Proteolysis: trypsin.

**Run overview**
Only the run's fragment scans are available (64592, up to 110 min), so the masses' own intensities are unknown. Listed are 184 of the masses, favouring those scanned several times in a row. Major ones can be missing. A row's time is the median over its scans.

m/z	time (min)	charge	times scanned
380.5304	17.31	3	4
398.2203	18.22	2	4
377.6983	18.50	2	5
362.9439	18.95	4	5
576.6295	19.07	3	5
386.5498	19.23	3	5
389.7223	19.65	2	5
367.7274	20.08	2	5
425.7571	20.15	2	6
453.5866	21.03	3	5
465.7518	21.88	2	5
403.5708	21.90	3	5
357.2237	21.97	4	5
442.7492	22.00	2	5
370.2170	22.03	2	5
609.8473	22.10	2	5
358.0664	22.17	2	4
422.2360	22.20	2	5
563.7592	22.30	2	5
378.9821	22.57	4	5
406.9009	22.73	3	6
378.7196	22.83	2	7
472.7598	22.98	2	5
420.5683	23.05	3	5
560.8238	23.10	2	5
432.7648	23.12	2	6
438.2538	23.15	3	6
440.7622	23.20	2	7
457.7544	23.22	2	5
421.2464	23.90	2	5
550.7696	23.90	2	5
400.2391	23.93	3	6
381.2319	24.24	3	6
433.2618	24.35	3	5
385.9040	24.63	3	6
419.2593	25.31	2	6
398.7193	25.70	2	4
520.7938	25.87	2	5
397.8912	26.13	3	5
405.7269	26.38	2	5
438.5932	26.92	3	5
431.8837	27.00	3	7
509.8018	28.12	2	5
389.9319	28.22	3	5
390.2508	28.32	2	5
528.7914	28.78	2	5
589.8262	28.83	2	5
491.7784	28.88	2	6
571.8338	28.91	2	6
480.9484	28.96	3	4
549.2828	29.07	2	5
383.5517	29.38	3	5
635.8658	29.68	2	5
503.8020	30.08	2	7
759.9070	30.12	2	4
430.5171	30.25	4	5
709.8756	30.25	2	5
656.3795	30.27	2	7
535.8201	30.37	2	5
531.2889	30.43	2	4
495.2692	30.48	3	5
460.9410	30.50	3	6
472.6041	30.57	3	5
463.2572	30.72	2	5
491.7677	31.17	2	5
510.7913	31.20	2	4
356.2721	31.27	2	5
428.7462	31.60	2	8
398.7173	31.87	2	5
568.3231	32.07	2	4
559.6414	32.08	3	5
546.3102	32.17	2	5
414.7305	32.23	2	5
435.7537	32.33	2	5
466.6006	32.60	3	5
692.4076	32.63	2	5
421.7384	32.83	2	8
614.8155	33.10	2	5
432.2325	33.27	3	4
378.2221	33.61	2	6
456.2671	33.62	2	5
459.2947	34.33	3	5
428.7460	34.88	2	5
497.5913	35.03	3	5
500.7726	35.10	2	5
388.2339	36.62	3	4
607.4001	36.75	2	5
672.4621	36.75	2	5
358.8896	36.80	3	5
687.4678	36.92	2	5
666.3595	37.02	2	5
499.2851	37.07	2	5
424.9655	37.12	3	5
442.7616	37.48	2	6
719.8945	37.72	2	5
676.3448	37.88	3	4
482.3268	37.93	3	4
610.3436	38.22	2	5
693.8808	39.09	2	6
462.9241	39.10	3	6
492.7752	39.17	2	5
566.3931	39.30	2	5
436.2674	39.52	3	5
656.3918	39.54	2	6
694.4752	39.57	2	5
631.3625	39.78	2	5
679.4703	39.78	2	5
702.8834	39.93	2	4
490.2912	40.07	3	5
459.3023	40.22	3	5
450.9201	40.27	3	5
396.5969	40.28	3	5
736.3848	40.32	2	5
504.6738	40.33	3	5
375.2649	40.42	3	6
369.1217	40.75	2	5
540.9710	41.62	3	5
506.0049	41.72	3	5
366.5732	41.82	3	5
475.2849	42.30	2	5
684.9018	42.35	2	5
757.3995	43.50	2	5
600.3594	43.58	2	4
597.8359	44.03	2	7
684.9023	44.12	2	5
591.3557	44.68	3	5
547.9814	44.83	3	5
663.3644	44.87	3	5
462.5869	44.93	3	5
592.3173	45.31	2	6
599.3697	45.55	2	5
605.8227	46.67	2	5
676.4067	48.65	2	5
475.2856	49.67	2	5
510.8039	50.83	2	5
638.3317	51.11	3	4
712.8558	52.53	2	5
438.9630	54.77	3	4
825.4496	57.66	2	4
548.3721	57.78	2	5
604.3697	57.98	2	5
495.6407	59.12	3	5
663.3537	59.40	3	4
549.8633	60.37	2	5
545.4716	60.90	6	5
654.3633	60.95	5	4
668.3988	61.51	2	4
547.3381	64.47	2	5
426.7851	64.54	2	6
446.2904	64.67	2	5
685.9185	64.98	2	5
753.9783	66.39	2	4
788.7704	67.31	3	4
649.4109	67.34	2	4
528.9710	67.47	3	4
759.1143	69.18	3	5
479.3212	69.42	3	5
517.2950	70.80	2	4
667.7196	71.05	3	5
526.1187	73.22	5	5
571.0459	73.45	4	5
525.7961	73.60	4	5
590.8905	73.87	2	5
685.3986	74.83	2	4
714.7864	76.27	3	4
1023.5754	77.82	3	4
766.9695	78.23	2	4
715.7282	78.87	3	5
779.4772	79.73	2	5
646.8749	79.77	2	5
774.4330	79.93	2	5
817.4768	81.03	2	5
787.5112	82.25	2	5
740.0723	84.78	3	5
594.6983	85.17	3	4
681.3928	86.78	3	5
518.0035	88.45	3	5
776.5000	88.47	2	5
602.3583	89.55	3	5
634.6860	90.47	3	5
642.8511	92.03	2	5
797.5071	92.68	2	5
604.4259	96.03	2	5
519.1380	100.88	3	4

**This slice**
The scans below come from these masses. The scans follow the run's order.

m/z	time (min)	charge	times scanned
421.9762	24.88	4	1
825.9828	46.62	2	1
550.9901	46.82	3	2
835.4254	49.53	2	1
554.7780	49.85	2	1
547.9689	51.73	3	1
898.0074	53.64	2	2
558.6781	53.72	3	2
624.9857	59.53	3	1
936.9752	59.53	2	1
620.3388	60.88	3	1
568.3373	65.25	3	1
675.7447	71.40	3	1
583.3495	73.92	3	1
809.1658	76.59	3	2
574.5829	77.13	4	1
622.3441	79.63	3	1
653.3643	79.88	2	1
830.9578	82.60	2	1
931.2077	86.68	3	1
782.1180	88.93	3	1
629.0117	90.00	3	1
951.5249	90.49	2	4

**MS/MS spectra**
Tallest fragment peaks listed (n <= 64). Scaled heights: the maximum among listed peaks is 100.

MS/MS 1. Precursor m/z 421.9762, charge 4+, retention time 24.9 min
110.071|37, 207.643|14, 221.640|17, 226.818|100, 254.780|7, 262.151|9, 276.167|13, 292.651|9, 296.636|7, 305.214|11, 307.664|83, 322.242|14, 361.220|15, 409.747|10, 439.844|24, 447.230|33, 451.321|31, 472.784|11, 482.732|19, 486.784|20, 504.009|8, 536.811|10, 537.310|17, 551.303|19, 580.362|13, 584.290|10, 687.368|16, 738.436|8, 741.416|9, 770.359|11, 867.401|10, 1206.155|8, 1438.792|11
Ion assignments: 262.151 (y2 +SR); 447.230 (y4 +GQ); 584.290 (y5 +H); 292.651 (y5^2+); 770.359 (y7 +GQ[+0.9840]); 867.401 (y8 +P); 482.732 (y9^2+ +P); 361.220 (b3^2+ +[+304.2071]-RPY); 409.747 (b4^2+ +P); 486.784 (b6^2+ +PG); 551.303 (b7^2+ +Q[+0.9840]); 110.071 (imm(H)); 305.214 (cleaved tag)
Possible peptides:
  [+304.2071]-RPYPPGQ[+0.9840]HGQSR - almost certain, 99%

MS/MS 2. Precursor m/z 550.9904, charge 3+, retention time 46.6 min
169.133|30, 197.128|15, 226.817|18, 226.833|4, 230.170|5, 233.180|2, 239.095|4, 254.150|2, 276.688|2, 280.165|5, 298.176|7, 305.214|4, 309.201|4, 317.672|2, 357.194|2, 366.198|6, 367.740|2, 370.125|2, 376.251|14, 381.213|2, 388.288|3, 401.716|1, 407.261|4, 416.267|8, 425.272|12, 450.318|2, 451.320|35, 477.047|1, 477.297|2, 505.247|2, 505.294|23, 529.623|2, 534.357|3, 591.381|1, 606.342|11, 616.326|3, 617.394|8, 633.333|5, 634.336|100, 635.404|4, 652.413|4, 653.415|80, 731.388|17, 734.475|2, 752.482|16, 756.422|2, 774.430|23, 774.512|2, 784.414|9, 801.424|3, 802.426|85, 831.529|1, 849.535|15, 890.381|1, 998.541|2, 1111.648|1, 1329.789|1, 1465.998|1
Ion assignments: 451.320 (y1 +K[+304.2071]); 276.688 (y2^2+ +T); 653.415 (y3 +T); 752.482 (y4 +V); 849.535 (y5 +P); 425.272 (y5^2+); 376.251 (b1 +[+304.2071]-A); 505.294 (b2 +E); 634.336 (b3 +E); 731.388 (b4 +P); 802.426 (b5 +A); 998.541 (b7 +PV); 534.357 (y2-18); 635.404 (y3-18); 734.475 (y4-18); 367.740 (y4-18^2+); 831.529 (y5-18); 416.267 (y5-18^2+); 616.326 (b3-18); 784.414 (b5-18); 477.297 (a2); 606.342 (a3); 774.430 (a5); 169.133 (internal PV-28); 197.128 (internal PV); 280.165 (internal PVT-18); 298.176 (internal PVT); 305.214 (cleaved tag)
Possible peptides:
  [+304.2071]-AEEPAPVTTK[+304.2071] - almost certain, 99%

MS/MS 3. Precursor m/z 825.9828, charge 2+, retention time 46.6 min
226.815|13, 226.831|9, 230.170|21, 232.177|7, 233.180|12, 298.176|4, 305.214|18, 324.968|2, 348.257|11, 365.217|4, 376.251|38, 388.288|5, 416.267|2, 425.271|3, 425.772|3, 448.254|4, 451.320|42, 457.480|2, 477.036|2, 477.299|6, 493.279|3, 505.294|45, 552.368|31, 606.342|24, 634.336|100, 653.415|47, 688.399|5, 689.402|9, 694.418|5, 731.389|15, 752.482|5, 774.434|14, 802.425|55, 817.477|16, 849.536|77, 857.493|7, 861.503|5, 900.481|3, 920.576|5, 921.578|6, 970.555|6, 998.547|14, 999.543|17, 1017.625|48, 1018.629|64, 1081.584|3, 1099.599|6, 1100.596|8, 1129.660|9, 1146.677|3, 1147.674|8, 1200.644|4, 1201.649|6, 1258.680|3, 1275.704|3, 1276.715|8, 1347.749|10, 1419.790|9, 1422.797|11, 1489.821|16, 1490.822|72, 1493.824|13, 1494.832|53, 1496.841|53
Same neutral mass as scan 2, in a different charge state and at about the same time. Shared peaks include that scan's b4, b5, b7, y1, y3, y4, y5 and y5^2+.
Ion assignments: 451.320 (y1 +K[+304.2071]); 552.368 (y2 +T); 653.415 (y3 +T); 752.482 (y4 +V); 849.536 (y5 +P); 425.271 (y5^2+); 920.576 (y6 +A); 1017.625 (y7 +P); 1146.677 (y8 +E); 1275.704 (y9 +E); 376.251 (b1 +[+304.2071]-A); 505.294 (b2 +E); 634.336 (b3 +E); 731.389 (b4 +P); 802.425 (b5 +A); 998.547 (b7 +PV); 1099.599 (b8 +T); 1200.644 (b9 +T); 416.267 (y5-18^2+); 1258.680 (y9-17); 1081.584 (b8-18); 348.257 (a1); 477.299 (a2); 606.342 (a3); 774.434 (a5); 970.555 (a7); 298.176 (internal PVT); 365.217 (internal PAPV); 305.214 (cleaved tag); 999.543 (b7 13C); 1100.596 (b8 13C); 1201.649 (b9 13C)
Possible peptides:
  [+304.2071]-AEEPAPVTTK[+304.2071] - almost certain, 99%

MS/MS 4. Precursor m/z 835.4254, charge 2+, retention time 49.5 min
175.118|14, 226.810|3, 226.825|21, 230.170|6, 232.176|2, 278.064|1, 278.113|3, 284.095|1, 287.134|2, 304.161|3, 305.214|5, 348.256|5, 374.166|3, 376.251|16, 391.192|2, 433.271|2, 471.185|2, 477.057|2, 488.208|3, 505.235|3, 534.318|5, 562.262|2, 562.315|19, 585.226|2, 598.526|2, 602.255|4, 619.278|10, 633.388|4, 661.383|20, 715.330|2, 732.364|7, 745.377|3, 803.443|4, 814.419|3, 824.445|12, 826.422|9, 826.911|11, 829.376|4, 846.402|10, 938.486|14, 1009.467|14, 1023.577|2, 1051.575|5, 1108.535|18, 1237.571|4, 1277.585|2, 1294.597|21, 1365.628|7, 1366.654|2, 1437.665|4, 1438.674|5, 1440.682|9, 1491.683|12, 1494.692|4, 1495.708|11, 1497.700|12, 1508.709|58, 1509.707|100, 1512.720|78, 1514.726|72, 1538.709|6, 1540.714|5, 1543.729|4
Ion assignments: 175.118 (y1 +R); 304.161 (y2 +E); 391.192 (y3 +S); 505.235 (y4 +N); 562.262 (y5 +G); 619.278 (y6 +G); 732.364 (y7 +L); 846.402 (y8 +N); 1009.467 (y9 +Y); 1108.535 (y10 +V); 1237.571 (y11 +E); 1294.597 (y12 +G); 376.251 (b1 +[+304.2071]-A); 433.271 (b2 +G); 562.315 (b3 +E); 661.383 (b4 +V); 824.445 (b5 +Y); 938.486 (b6 +N); 1051.575 (b7 +L); 287.134 (y2-17); 374.166 (y3-17); 488.208 (y4-17); 602.255 (y6-17); 715.330 (y7-17); 829.376 (y8-17); 348.256 (a1); 534.318 (a3); 633.388 (a4); 1023.577 (a7); 826.422 (prec-18^2+); 826.911 (prec-17^2+); 305.214 (cleaved tag)
Possible peptides:
  [+304.2071]-AGEVYNLGGNSER - almost certain, 99%

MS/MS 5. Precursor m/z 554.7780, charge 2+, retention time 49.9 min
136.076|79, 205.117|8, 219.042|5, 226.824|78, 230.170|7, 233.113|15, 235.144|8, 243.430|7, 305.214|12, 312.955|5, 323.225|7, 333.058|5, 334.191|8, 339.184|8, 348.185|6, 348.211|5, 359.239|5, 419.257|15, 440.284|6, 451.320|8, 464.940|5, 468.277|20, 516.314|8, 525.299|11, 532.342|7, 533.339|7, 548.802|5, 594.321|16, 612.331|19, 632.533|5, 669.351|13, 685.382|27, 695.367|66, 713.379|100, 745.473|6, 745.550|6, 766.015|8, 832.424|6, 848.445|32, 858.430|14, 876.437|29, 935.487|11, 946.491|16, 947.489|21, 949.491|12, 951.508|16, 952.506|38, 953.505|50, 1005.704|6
Ion assignments: 233.113 (y2 +VD); 468.277 (b1 +[+304.2071]-Y); 525.299 (b2 +G); 612.331 (b3 +S); 713.379 (b4 +T); 876.437 (b5 +Y); 594.321 (b3-18); 695.367 (b4-18); 858.430 (b5-18); 440.284 (a1); 685.382 (a4); 848.445 (a5); 136.076 (imm(Y)); 305.214 (cleaved tag)
Possible peptides:
  [+304.2071]-YGSTYVD - more likely than not, 70%

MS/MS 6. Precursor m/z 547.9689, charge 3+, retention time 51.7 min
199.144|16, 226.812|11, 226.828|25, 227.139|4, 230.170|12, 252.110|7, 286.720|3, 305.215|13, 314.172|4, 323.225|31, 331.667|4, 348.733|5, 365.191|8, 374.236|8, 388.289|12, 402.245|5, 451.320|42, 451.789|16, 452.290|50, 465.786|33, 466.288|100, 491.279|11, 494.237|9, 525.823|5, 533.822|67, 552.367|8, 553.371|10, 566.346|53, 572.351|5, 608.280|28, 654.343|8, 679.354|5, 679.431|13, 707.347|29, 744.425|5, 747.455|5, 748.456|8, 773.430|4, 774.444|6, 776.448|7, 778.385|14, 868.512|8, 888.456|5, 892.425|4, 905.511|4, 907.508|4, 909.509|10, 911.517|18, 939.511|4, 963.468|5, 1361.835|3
Ion assignments: 451.320 (y1 +K[+304.2071]); 566.346 (y2 +D); 679.431 (y3 +L); 252.110 (b2 +NH); 365.191 (b3 +L); 494.237 (b4 +E); 608.280 (b5 +N); 707.347 (b6 +V); 778.385 (b7 +A); 892.425 (b8 +N); 963.468 (b9 +A); 679.354 (a6); 305.215 (cleaved tag)
Possible peptides:
  NHLENVANALDK[+304.2071] - almost certain, 99%

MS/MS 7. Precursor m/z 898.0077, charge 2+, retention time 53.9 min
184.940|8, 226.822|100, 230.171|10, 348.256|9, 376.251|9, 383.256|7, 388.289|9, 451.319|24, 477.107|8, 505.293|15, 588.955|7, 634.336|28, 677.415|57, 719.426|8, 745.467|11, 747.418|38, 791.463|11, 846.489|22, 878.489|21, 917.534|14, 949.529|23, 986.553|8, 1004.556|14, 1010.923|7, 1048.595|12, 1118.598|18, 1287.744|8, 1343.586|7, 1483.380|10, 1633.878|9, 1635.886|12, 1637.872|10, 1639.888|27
Ion assignments: 451.319 (y1 +K[+304.2071]); 677.415 (y3 +PE); 791.463 (y4 +N); 878.489 (y5 +S); 949.529 (y6 +A); 1048.595 (y7 +V); 376.251 (b1 +[+304.2071]-A); 505.293 (b2 +E); 634.336 (b3 +E); 747.418 (b4 +I); 846.489 (b5 +V); 1004.556 (b7 +AS); 1118.598 (b8 +N); 986.553 (b7-18); 348.256 (a1); 719.426 (a4)
Possible peptides:
  [+304.2071]-AEEIVASNPEK[+304.2071] - almost certain, 99%

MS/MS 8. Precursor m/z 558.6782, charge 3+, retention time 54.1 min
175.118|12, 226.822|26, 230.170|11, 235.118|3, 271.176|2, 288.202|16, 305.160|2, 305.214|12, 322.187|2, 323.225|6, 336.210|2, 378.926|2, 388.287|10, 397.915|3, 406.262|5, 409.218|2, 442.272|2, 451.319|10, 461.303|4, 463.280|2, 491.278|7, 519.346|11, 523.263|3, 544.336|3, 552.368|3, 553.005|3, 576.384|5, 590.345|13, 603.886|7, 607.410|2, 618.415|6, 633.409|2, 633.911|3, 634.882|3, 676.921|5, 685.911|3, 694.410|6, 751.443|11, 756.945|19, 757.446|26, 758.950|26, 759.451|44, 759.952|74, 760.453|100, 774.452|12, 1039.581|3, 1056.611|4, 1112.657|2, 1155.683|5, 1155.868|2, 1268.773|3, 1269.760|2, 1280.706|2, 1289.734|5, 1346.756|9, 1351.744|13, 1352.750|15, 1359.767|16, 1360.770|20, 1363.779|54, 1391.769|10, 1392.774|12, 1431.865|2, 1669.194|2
Ion assignments: 175.118 (y1 +R); 322.187 (y2 +F); 409.218 (y3 +S); 523.263 (y4 +N); 1056.611 (y6 +TK[+304.2071]); 1155.683 (y7 +V); 1268.773 (y8 +L); 634.882 (y8^2+); 406.262 (b1 +[+304.2071]-T); 519.346 (b2 +L); 618.415 (b3 +V); 576.384 (b5^2+ +TK[+304.2071]); 633.409 (b6^2+ +N); 676.921 (b7^2+ +S); 305.160 (y2-17); 1039.581 (y6-17); 553.005 (prec-17^3+); 305.214 (cleaved tag); 633.911 (b6^2+ 13C)
Possible peptides:
  [+304.2071]-TLVTK[+304.2071]NSFR - highly likely, 90%

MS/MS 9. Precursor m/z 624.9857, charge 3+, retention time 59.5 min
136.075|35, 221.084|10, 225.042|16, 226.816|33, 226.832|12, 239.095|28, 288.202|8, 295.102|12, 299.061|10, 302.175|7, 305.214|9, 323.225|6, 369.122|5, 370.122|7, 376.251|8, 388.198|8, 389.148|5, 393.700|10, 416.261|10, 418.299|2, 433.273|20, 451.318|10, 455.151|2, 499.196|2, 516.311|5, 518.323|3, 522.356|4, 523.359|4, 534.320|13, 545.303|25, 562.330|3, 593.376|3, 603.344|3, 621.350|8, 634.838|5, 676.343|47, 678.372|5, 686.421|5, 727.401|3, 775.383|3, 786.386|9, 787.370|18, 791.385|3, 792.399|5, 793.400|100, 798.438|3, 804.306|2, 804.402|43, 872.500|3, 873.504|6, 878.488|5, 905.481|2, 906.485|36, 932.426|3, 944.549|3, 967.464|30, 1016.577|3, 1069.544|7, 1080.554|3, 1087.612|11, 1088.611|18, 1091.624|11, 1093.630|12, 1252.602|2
Ion assignments: 288.202 (y2 +IR); 416.261 (y3 +Q); 545.303 (y4 +E); 676.343 (y5 +M); 804.402 (y6 +Q); 967.464 (y7 +Y); 1080.554 (y8 +L); 1252.602 (y10 +GD); 433.273 (b1 +[+304.2071]-Q); 534.320 (b2 +T); 621.350 (b3 +S); 678.372 (b4 +G); 793.400 (b5 +D); 906.485 (b6 +L); 1069.544 (b7 +Y); 786.386 (y6-18); 787.370 (y6-17); 393.700 (y6-18^2+); 516.311 (b2-18); 603.344 (b3-18); 775.383 (b5-18); 878.488 (a6); 389.148 (internal QME); 136.075 (imm(Y)); 305.214 (cleaved tag)
Possible peptides:
  [+304.2071]-QTSGDLYQMEQIR - almost certain, 99%

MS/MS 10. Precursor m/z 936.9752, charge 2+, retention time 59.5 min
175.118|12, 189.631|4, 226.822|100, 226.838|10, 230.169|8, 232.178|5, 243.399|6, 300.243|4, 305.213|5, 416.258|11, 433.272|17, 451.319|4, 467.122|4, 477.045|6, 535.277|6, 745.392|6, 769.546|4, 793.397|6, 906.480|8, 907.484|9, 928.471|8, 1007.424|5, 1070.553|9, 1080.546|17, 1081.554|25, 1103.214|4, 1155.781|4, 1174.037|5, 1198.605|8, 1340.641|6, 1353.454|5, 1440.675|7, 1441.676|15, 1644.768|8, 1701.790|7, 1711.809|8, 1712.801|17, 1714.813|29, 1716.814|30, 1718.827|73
The same neutral mass as scan 9, in a different charge state and at about the same time. Shared peaks include scan 9's b1, b5, b6, y3 and y8.
Ion assignments: 175.118 (y1 +R); 416.258 (y3 +QI); 1080.546 (y8); 1440.675 (y12); 433.272 (b1 +[+304.2071]-Q); 793.397 (b5); 906.480 (b6 +L); 305.213 (cleaved tag); 907.484 (b6 13C)
Possible peptides:
  [+304.2071]-QTSGDLYQMEQIR - highly likely, 90%

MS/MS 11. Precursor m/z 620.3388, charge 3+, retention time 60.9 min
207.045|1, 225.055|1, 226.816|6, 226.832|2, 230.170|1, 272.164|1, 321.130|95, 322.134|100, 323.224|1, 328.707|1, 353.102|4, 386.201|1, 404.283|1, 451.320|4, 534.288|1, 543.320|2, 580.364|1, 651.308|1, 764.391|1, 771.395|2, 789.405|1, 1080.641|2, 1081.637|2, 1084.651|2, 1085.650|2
Ion assignments: 451.320 (y1 +K[+304.2071]); 580.364 (y2 +E); 534.288 (b2 +[+304.2071]-ND); 789.405 (b5 +PAS); 771.395 (b5-18)
Possible peptides:
  [+304.2071]-NDPASYVEVEK[+304.2071] - highly likely, 90%

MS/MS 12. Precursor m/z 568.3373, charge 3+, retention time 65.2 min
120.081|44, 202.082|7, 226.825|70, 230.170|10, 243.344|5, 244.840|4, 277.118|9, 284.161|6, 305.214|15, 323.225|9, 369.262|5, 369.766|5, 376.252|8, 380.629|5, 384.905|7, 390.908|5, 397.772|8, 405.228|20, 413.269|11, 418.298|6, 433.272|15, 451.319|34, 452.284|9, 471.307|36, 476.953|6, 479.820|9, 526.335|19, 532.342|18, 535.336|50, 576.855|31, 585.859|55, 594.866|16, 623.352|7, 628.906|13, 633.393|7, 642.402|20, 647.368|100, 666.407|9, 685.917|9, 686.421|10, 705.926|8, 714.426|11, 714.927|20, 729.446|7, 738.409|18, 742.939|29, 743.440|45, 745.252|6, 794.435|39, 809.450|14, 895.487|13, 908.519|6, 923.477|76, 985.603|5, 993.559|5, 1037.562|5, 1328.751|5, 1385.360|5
Ion assignments: 369.262 (b1^2+ +[+304.2071]-K[+304.2071]); 397.772 (b2^2+ +G); 471.307 (b3^2+ +F); 535.336 (b4^2+ +Q); 585.859 (b5^2+ +T); 642.402 (b6^2+ +L); 685.917 (b7^2+ +S); 714.426 (b8^2+ +G); 742.939 (b9^2+ +G); 526.335 (b4-18^2+); 576.855 (b5-18^2+); 633.393 (b6-18^2+); 202.082 (internal SGG); 120.081 (imm(F)); 305.214 (cleaved tag); 686.421 (b7^2+ 13C); 714.927 (b8^2+ 13C); 743.440 (b9^2+ 13C)
Possible peptides:
  [+304.2071]-K[+304.2071]GFQTLSGGLS - almost certain, 99%

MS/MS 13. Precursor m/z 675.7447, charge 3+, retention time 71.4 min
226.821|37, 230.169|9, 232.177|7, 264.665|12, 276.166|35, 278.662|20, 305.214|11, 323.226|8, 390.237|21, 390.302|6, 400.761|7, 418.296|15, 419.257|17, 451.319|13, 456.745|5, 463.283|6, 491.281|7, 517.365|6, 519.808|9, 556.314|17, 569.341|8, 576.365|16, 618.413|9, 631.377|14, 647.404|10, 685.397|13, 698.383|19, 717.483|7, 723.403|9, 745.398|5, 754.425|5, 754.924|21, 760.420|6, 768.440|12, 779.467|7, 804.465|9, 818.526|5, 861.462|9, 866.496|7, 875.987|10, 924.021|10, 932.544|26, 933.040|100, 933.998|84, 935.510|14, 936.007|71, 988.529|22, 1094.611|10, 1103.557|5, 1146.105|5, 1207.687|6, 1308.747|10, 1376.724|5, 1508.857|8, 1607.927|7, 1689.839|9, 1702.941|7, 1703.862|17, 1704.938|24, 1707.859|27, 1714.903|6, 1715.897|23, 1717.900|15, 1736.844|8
Ion assignments: 779.467 (y4); 390.237 (y4^2+); 1094.611 (y7 +VTD); 1207.687 (y8 +L); 1308.747 (y9 +T); 1508.857 (y11 +TV); 754.924 (y11^2+); 1607.927 (y12 +V); 804.465 (y12^2+); 418.296 (b1 +[+304.2071]-I); 517.365 (b2 +V); 618.413 (b3 +T); 717.483 (b4 +V); 818.526 (b5 +T); 390.302 (a1); 305.214 (cleaved tag)
Possible peptides:
  [+304.2071]-IVTVTLVTDK[+304.2071]GDR - highly likely, 90%

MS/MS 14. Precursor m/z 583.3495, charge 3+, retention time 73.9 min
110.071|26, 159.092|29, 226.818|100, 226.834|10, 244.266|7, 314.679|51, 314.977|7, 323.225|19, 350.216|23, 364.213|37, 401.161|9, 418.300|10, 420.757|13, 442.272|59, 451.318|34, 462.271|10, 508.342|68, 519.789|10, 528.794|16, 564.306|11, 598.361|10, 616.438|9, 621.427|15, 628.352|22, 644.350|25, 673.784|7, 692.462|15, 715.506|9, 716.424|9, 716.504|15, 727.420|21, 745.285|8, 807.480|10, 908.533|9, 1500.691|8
Ion assignments: 451.318 (y1 +K[+304.2071]); 508.342 (y2 +G); 621.427 (y3 +L); 692.462 (y4 +A); 807.480 (y5 +D); 908.533 (y6 +T); 442.272 (b1 +[+304.2071]-H); 628.352 (b2 +W); 314.679 (b2^2+); 727.420 (b3 +V); 364.213 (b3^2+); 420.757 (b4^2+ +I); 528.794 (b6^2+ +TD); 564.306 (b7^2+ +A); 462.271 (b5-18^2+); 519.789 (b6-18^2+); 110.071 (imm(H)); 159.092 (imm(W))
Possible peptides:
  [+304.2071]-HWVITDALGK[+304.2071] - almost certain, 99%

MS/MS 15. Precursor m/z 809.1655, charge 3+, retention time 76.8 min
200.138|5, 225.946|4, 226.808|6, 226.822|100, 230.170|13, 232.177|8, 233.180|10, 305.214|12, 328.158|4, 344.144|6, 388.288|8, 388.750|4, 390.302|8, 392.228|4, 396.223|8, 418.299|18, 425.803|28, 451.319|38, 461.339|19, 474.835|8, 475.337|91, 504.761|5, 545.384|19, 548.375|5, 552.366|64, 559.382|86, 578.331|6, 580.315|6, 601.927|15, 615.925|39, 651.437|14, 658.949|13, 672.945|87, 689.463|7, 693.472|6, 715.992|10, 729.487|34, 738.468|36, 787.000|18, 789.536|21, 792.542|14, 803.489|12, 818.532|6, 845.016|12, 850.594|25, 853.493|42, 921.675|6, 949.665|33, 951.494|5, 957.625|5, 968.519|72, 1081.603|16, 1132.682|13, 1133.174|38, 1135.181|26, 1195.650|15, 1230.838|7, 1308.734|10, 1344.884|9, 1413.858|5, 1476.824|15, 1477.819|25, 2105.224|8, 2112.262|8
Ion assignments: 451.319 (y1 +K[+304.2071]); 552.366 (y2 +T); 651.437 (y3 +V); 738.468 (y4 +S); 853.493 (y5 +D); 968.519 (y6 +N[+0.9840]); 1081.603 (y7 +I); 1195.650 (y8 +N); 1308.734 (y9 +I); 1476.824 (y11 +PA); 418.299 (b1 +[+304.2071]-L); 850.594 (b2 +K[+304.2071]); 425.803 (b2^2+); 949.665 (b3 +V); 475.337 (b3^2+); 559.382 (b5^2+ +PA); 1230.838 (b6 +I); 615.925 (b6^2+); 1344.884 (b7 +N); 672.945 (b7^2+); 729.487 (b8^2+ +I); 787.000 (b9^2+ +N[+0.9840]); 951.494 (y6-17); 390.302 (a1); 921.675 (a3); 803.489 (prec-17^3+); 344.144 (internal IN[+0.9840]D); 396.223 (internal PAIN); 305.214 (cleaved tag); 1477.819 (y11 13C)
Possible peptides:
  [+304.2071]-LK[+304.2071]VPAININ[+0.9840]DSVTK[+304.2071] - almost certain, 99%

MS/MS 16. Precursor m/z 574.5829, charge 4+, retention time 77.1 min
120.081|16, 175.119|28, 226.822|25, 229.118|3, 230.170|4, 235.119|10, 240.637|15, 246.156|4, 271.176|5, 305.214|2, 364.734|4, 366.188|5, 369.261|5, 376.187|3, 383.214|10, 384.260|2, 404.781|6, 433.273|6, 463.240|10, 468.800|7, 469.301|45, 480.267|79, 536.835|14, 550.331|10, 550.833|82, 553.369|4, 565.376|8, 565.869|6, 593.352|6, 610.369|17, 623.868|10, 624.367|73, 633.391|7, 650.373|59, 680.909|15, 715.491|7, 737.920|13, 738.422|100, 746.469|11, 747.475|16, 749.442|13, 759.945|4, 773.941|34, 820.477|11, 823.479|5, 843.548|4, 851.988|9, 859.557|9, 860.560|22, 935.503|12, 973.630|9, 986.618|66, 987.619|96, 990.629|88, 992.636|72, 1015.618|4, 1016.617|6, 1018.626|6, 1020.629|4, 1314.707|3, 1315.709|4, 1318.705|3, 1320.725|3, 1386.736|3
Ion assignments: 175.119 (y1 +R); 246.156 (y2 +A); 383.214 (y3 +H); 480.267 (y4 +P); 240.637 (y4^2+); 593.352 (y5 +I); 650.373 (y6 +G); 749.442 (y7 +V); 820.477 (y8 +A); 935.503 (y9 +D); 369.261 (b1^2+ +[+304.2071]-K[+304.2071]); 404.781 (b2^2+ +A); 469.301 (b3^2+ +E); 550.833 (b4^2+ +Y); 624.367 (b5^2+ +F); 680.909 (b6^2+ +L); 738.422 (b7^2+ +D); 773.941 (b8^2+ +A); 823.479 (b9^2+ +V); 851.988 (b10^2+ +G); 366.188 (y3-17); 463.240 (y4-17); 229.118 (internal LD); 235.119 (internal PH); 376.187 (internal FLD); 120.081 (imm(F)); 305.214 (cleaved tag)
Possible peptides:
  [+304.2071]-K[+304.2071]AEYFLDAVGIPHAR - almost certain, 99%

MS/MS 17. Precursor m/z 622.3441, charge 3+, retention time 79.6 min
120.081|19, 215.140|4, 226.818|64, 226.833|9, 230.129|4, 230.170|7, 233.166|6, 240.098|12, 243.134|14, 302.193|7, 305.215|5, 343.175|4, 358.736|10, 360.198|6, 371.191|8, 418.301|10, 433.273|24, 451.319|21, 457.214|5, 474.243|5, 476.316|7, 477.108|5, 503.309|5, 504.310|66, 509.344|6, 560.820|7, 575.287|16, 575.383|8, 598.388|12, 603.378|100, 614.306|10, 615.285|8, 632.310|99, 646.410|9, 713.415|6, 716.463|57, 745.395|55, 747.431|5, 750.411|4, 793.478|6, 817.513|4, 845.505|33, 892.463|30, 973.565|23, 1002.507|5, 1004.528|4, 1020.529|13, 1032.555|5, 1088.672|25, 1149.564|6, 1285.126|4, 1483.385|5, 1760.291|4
Ion assignments: 360.198 (y3 +GQR); 474.243 (y4 +N); 575.287 (y5 +T); 632.310 (y6 +G); 745.395 (y7 +L); 892.463 (y8 +F); 1020.529 (y9 +Q); 1149.564 (y10 +E); 433.273 (b1 +[+304.2071]-Q); 504.310 (b2 +A); 603.378 (b3 +V); 716.463 (b4 +L); 845.505 (b5 +E); 973.565 (b6 +Q); 343.175 (y3-17); 457.214 (y4-17); 614.306 (y6-18); 615.285 (y6-17); 1002.507 (y9-18); 476.316 (a2); 575.383 (a3); 817.513 (a5); 215.140 (internal LE-28); 243.134 (internal LE); 371.191 (internal LEQ); 120.081 (imm(F)); 305.215 (cleaved tag)
Possible peptides:
  [+304.2071]-QAVLEQFLGTNGQR - almost certain, 99%

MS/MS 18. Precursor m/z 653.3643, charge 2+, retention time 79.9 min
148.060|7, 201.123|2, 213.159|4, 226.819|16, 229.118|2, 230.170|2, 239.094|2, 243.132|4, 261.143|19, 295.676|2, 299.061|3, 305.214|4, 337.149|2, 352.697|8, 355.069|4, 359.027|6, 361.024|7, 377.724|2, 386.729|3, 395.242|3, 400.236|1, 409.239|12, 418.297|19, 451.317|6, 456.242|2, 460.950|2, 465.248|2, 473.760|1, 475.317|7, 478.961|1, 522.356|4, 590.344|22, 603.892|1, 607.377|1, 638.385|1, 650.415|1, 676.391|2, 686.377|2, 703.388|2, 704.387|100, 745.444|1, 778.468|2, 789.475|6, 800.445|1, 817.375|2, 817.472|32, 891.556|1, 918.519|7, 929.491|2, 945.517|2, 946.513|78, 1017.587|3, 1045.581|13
Ion assignments: 148.060 (y1 +E); 261.143 (y2 +L); 418.297 (b1 +[+304.2071]-L); 475.317 (b2 +G); 590.344 (b3 +D); 704.387 (b4 +N); 817.472 (b5 +L); 946.513 (b6 +E); 1045.581 (b7 +V); 243.132 (y2-18); 686.377 (b4-18); 800.445 (b5-17); 929.491 (b6-17); 676.391 (a4); 789.475 (a5); 918.519 (a6); 1017.587 (a7); 201.123 (internal EV-28); 213.159 (internal VL); 229.118 (internal EV); 456.242 (internal NLEV); 305.214 (cleaved tag)
Possible peptides:
  [+304.2071]-LGDNLEVLE - almost certain, 99%

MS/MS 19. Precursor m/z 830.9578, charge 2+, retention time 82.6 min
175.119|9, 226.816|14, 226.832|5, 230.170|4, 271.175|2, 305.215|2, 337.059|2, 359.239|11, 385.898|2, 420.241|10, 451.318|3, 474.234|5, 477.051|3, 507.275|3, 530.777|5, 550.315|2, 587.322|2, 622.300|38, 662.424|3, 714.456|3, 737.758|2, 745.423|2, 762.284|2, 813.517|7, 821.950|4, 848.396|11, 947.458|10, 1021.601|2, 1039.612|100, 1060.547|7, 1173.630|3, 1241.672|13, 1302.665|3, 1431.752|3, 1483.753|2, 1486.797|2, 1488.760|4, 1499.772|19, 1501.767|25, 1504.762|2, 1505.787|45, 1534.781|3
Ion assignments: 175.119 (y1 +R); 359.239 (y3 +AI); 714.456 (y6 +LLE); 813.517 (y7 +V); 1039.612 (y9 +PE); 1241.672 (y11 +SD); 420.241 (b1 +[+304.2071]-D); 507.275 (b2 +S); 622.300 (b3 +D); 848.396 (b5 +PE); 947.458 (b6 +V); 1060.547 (b7 +L); 1173.630 (b8 +L); 1302.665 (b9 +E); 1486.797 (b11 +AI); 271.175 (y2-17); 1021.601 (y9-18); 821.950 (prec-18^2+); 305.215 (cleaved tag)
Possible peptides:
  [+304.2071]-DSDPEVLLEAIR - almost certain, 99%

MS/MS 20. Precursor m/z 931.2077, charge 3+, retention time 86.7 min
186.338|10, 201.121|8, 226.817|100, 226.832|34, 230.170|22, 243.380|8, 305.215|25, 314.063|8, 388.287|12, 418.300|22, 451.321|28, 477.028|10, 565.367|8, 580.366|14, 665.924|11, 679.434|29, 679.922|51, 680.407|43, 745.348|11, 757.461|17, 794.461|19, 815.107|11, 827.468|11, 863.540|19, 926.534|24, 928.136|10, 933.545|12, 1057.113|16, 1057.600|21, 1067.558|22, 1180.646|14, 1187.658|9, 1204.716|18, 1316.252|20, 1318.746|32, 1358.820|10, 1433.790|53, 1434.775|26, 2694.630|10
Ion assignments: 451.321 (y1 +K[+304.2071]); 580.366 (y2 +Q[+0.9840]); 679.434 (y3 +V); 794.461 (y4 +D); 1067.558 (y7 +TGD); 1180.646 (y8 +I); 1433.790 (y11 +PGV); 933.545 (y12^2+ +K[+304.2071]); 1187.658 (y16^2+); 418.300 (b1 +[+304.2071]-I); 565.367 (b2 +F); 680.407 (b3 +D); 827.468 (b4 +F); 926.534 (b5 +V); 1358.820 (b6 +K[+304.2071]); 679.922 (b6^2+); 1057.113 (b14^2+); 305.215 (cleaved tag)
Possible peptides:
  [+304.2071]-IFDFVK[+304.2071]PGVITGDDVQ[+0.9840]K[+304.2071] - almost certain, 99%

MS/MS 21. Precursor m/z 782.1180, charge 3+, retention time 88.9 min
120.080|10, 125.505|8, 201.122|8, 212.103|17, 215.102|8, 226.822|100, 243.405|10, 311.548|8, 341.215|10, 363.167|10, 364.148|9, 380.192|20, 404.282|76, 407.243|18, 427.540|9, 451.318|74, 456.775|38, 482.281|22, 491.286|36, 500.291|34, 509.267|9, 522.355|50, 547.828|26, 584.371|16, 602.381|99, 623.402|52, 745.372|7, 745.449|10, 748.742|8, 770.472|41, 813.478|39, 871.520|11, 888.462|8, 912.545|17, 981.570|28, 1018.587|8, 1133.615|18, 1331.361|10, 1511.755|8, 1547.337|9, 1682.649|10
Ion assignments: 451.318 (y1 +K[+304.2071]); 522.355 (y2 +A); 623.402 (y3 +T); 770.472 (y4 +F); 871.520 (y5 +T); 1018.587 (y6 +F); 1133.615 (y7 +D); 404.282 (b1 +[+304.2071]-V); 602.381 (b3 +PT); 813.478 (b5 +PN); 912.545 (b6 +V); 584.371 (b3-18); 981.570 (b7-18); 201.122 (internal SL); 212.103 (internal PN); 215.102 (internal VD); 364.148 (internal DFT); 509.267 (internal PTPNV); 120.080 (imm(F))
Possible peptides:
  [+304.2071]-VPTPNVSLVDFTFTAK[+304.2071] - almost certain, 99%

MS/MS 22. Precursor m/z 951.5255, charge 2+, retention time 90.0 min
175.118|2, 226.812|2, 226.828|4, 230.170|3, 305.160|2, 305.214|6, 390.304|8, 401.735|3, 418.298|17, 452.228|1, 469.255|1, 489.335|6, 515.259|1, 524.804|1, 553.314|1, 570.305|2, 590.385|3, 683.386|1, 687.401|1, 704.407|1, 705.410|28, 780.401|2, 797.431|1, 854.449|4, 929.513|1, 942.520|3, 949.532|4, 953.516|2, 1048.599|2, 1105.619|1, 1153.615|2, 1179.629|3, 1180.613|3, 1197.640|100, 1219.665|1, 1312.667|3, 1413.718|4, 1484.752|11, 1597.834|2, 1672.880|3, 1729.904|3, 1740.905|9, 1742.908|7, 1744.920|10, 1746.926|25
Ion assignments: 175.118 (y1 +R); 469.255 (y3 +FF); 570.305 (y4 +T); 683.386 (y5 +L); 797.431 (y6 +N); 854.449 (y7 +G); 953.516 (y8 +V); 1197.640 (y10 +PF); 1312.667 (y11 +D); 1413.718 (y12 +T); 1484.752 (y13 +A); 418.298 (b1 +[+304.2071]-I); 489.335 (b2 +A); 590.385 (b3 +T); 705.410 (b4 +D); 949.532 (b6 +PF); 1048.599 (b7 +V); 1105.619 (b8 +G); 1219.665 (b9 +N); 305.160 (y2-17); 452.228 (y3-17); 780.401 (y6-17); 1179.629 (y10-18); 1180.613 (y10-17); 687.401 (b4-18); 390.304 (a1); 942.520 (prec-18^2+); 515.259 (internal PFVGN); 305.214 (cleaved tag)
Possible peptides:
  [+304.2071]-IATDPFVGNLTFFR - almost certain, 99%

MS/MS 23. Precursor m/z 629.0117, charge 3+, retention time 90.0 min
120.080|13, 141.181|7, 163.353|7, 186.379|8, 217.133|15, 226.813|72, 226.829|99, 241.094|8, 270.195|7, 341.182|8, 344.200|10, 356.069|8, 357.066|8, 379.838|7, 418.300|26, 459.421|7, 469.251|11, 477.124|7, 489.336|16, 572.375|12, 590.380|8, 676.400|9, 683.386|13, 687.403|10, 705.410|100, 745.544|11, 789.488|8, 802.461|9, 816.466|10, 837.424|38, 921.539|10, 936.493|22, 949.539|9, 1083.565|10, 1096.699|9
Relative to scan 22, the neutral mass is about 17.02 Da lighter. Shared peaks include scan 22's b1, b2, b3, b4, b6, y3 and y5. Moved by the same mass: scan 22's y7 to 837.424, y8 to 936.493.
Ion assignments: 469.251 (y3 +FFR); 683.386 (y5 +LT); 837.424 (y7 +GN[-17.0265]); 936.493 (y8 +V); 1083.565 (y9 +F); 418.300 (b1 +[+304.2071]-I); 489.336 (b2 +A); 590.380 (b3 +T); 705.410 (b4 +D); 802.461 (b5 +P); 949.539 (b6 +F); 572.375 (b3-18); 687.403 (b4-18); 921.539 (a6); 120.080 (imm(F))
Possible peptides:
  [+304.2071]-IATDPFVGN[-17.0265]LTFFR - more likely than not, 75%

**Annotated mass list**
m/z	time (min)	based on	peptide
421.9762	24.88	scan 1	[+304.2071]-RPYPPGQ[+0.9840]HGQSR
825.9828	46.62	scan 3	[+304.2071]-AEEPAPVTTK[+304.2071]
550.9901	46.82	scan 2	[+304.2071]-AEEPAPVTTK[+304.2071]
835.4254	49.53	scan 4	[+304.2071]-AGEVYNLGGNSER
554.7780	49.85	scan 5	[+304.2071]-YGSTYVD (uncertain)
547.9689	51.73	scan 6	NHLENVANALDK[+304.2071]
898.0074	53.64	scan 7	[+304.2071]-AEEIVASNPEK[+304.2071]
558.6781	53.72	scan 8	[+304.2071]-TLVTK[+304.2071]NSFR
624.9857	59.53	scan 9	[+304.2071]-QTSGDLYQMEQIR
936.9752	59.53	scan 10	[+304.2071]-QTSGDLYQMEQIR
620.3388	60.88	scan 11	[+304.2071]-NDPASYVEVEK[+304.2071]
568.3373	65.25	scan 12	[+304.2071]-K[+304.2071]GFQTLSGGLS
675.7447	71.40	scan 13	[+304.2071]-IVTVTLVTDK[+304.2071]GDR
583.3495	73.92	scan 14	[+304.2071]-HWVITDALGK[+304.2071]
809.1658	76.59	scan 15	[+304.2071]-LK[+304.2071]VPAININ[+0.9840]DSVTK[+304.2071]
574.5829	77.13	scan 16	[+304.2071]-K[+304.2071]AEYFLDAVGIPHAR
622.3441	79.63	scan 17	[+304.2071]-QAVLEQFLGTNGQR
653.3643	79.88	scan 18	[+304.2071]-LGDNLEVLE
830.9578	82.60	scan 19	[+304.2071]-DSDPEVLLEAIR
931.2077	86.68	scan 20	[+304.2071]-IFDFVK[+304.2071]PGVITGDDVQ[+0.9840]K[+304.2071]
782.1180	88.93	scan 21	[+304.2071]-VPTPNVSLVDFTFTAK[+304.2071]
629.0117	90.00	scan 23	[+304.2071]-IATDPFVGN[-17.0265]LTFFR (uncertain)
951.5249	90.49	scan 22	[+304.2071]-IATDPFVGNLTFFR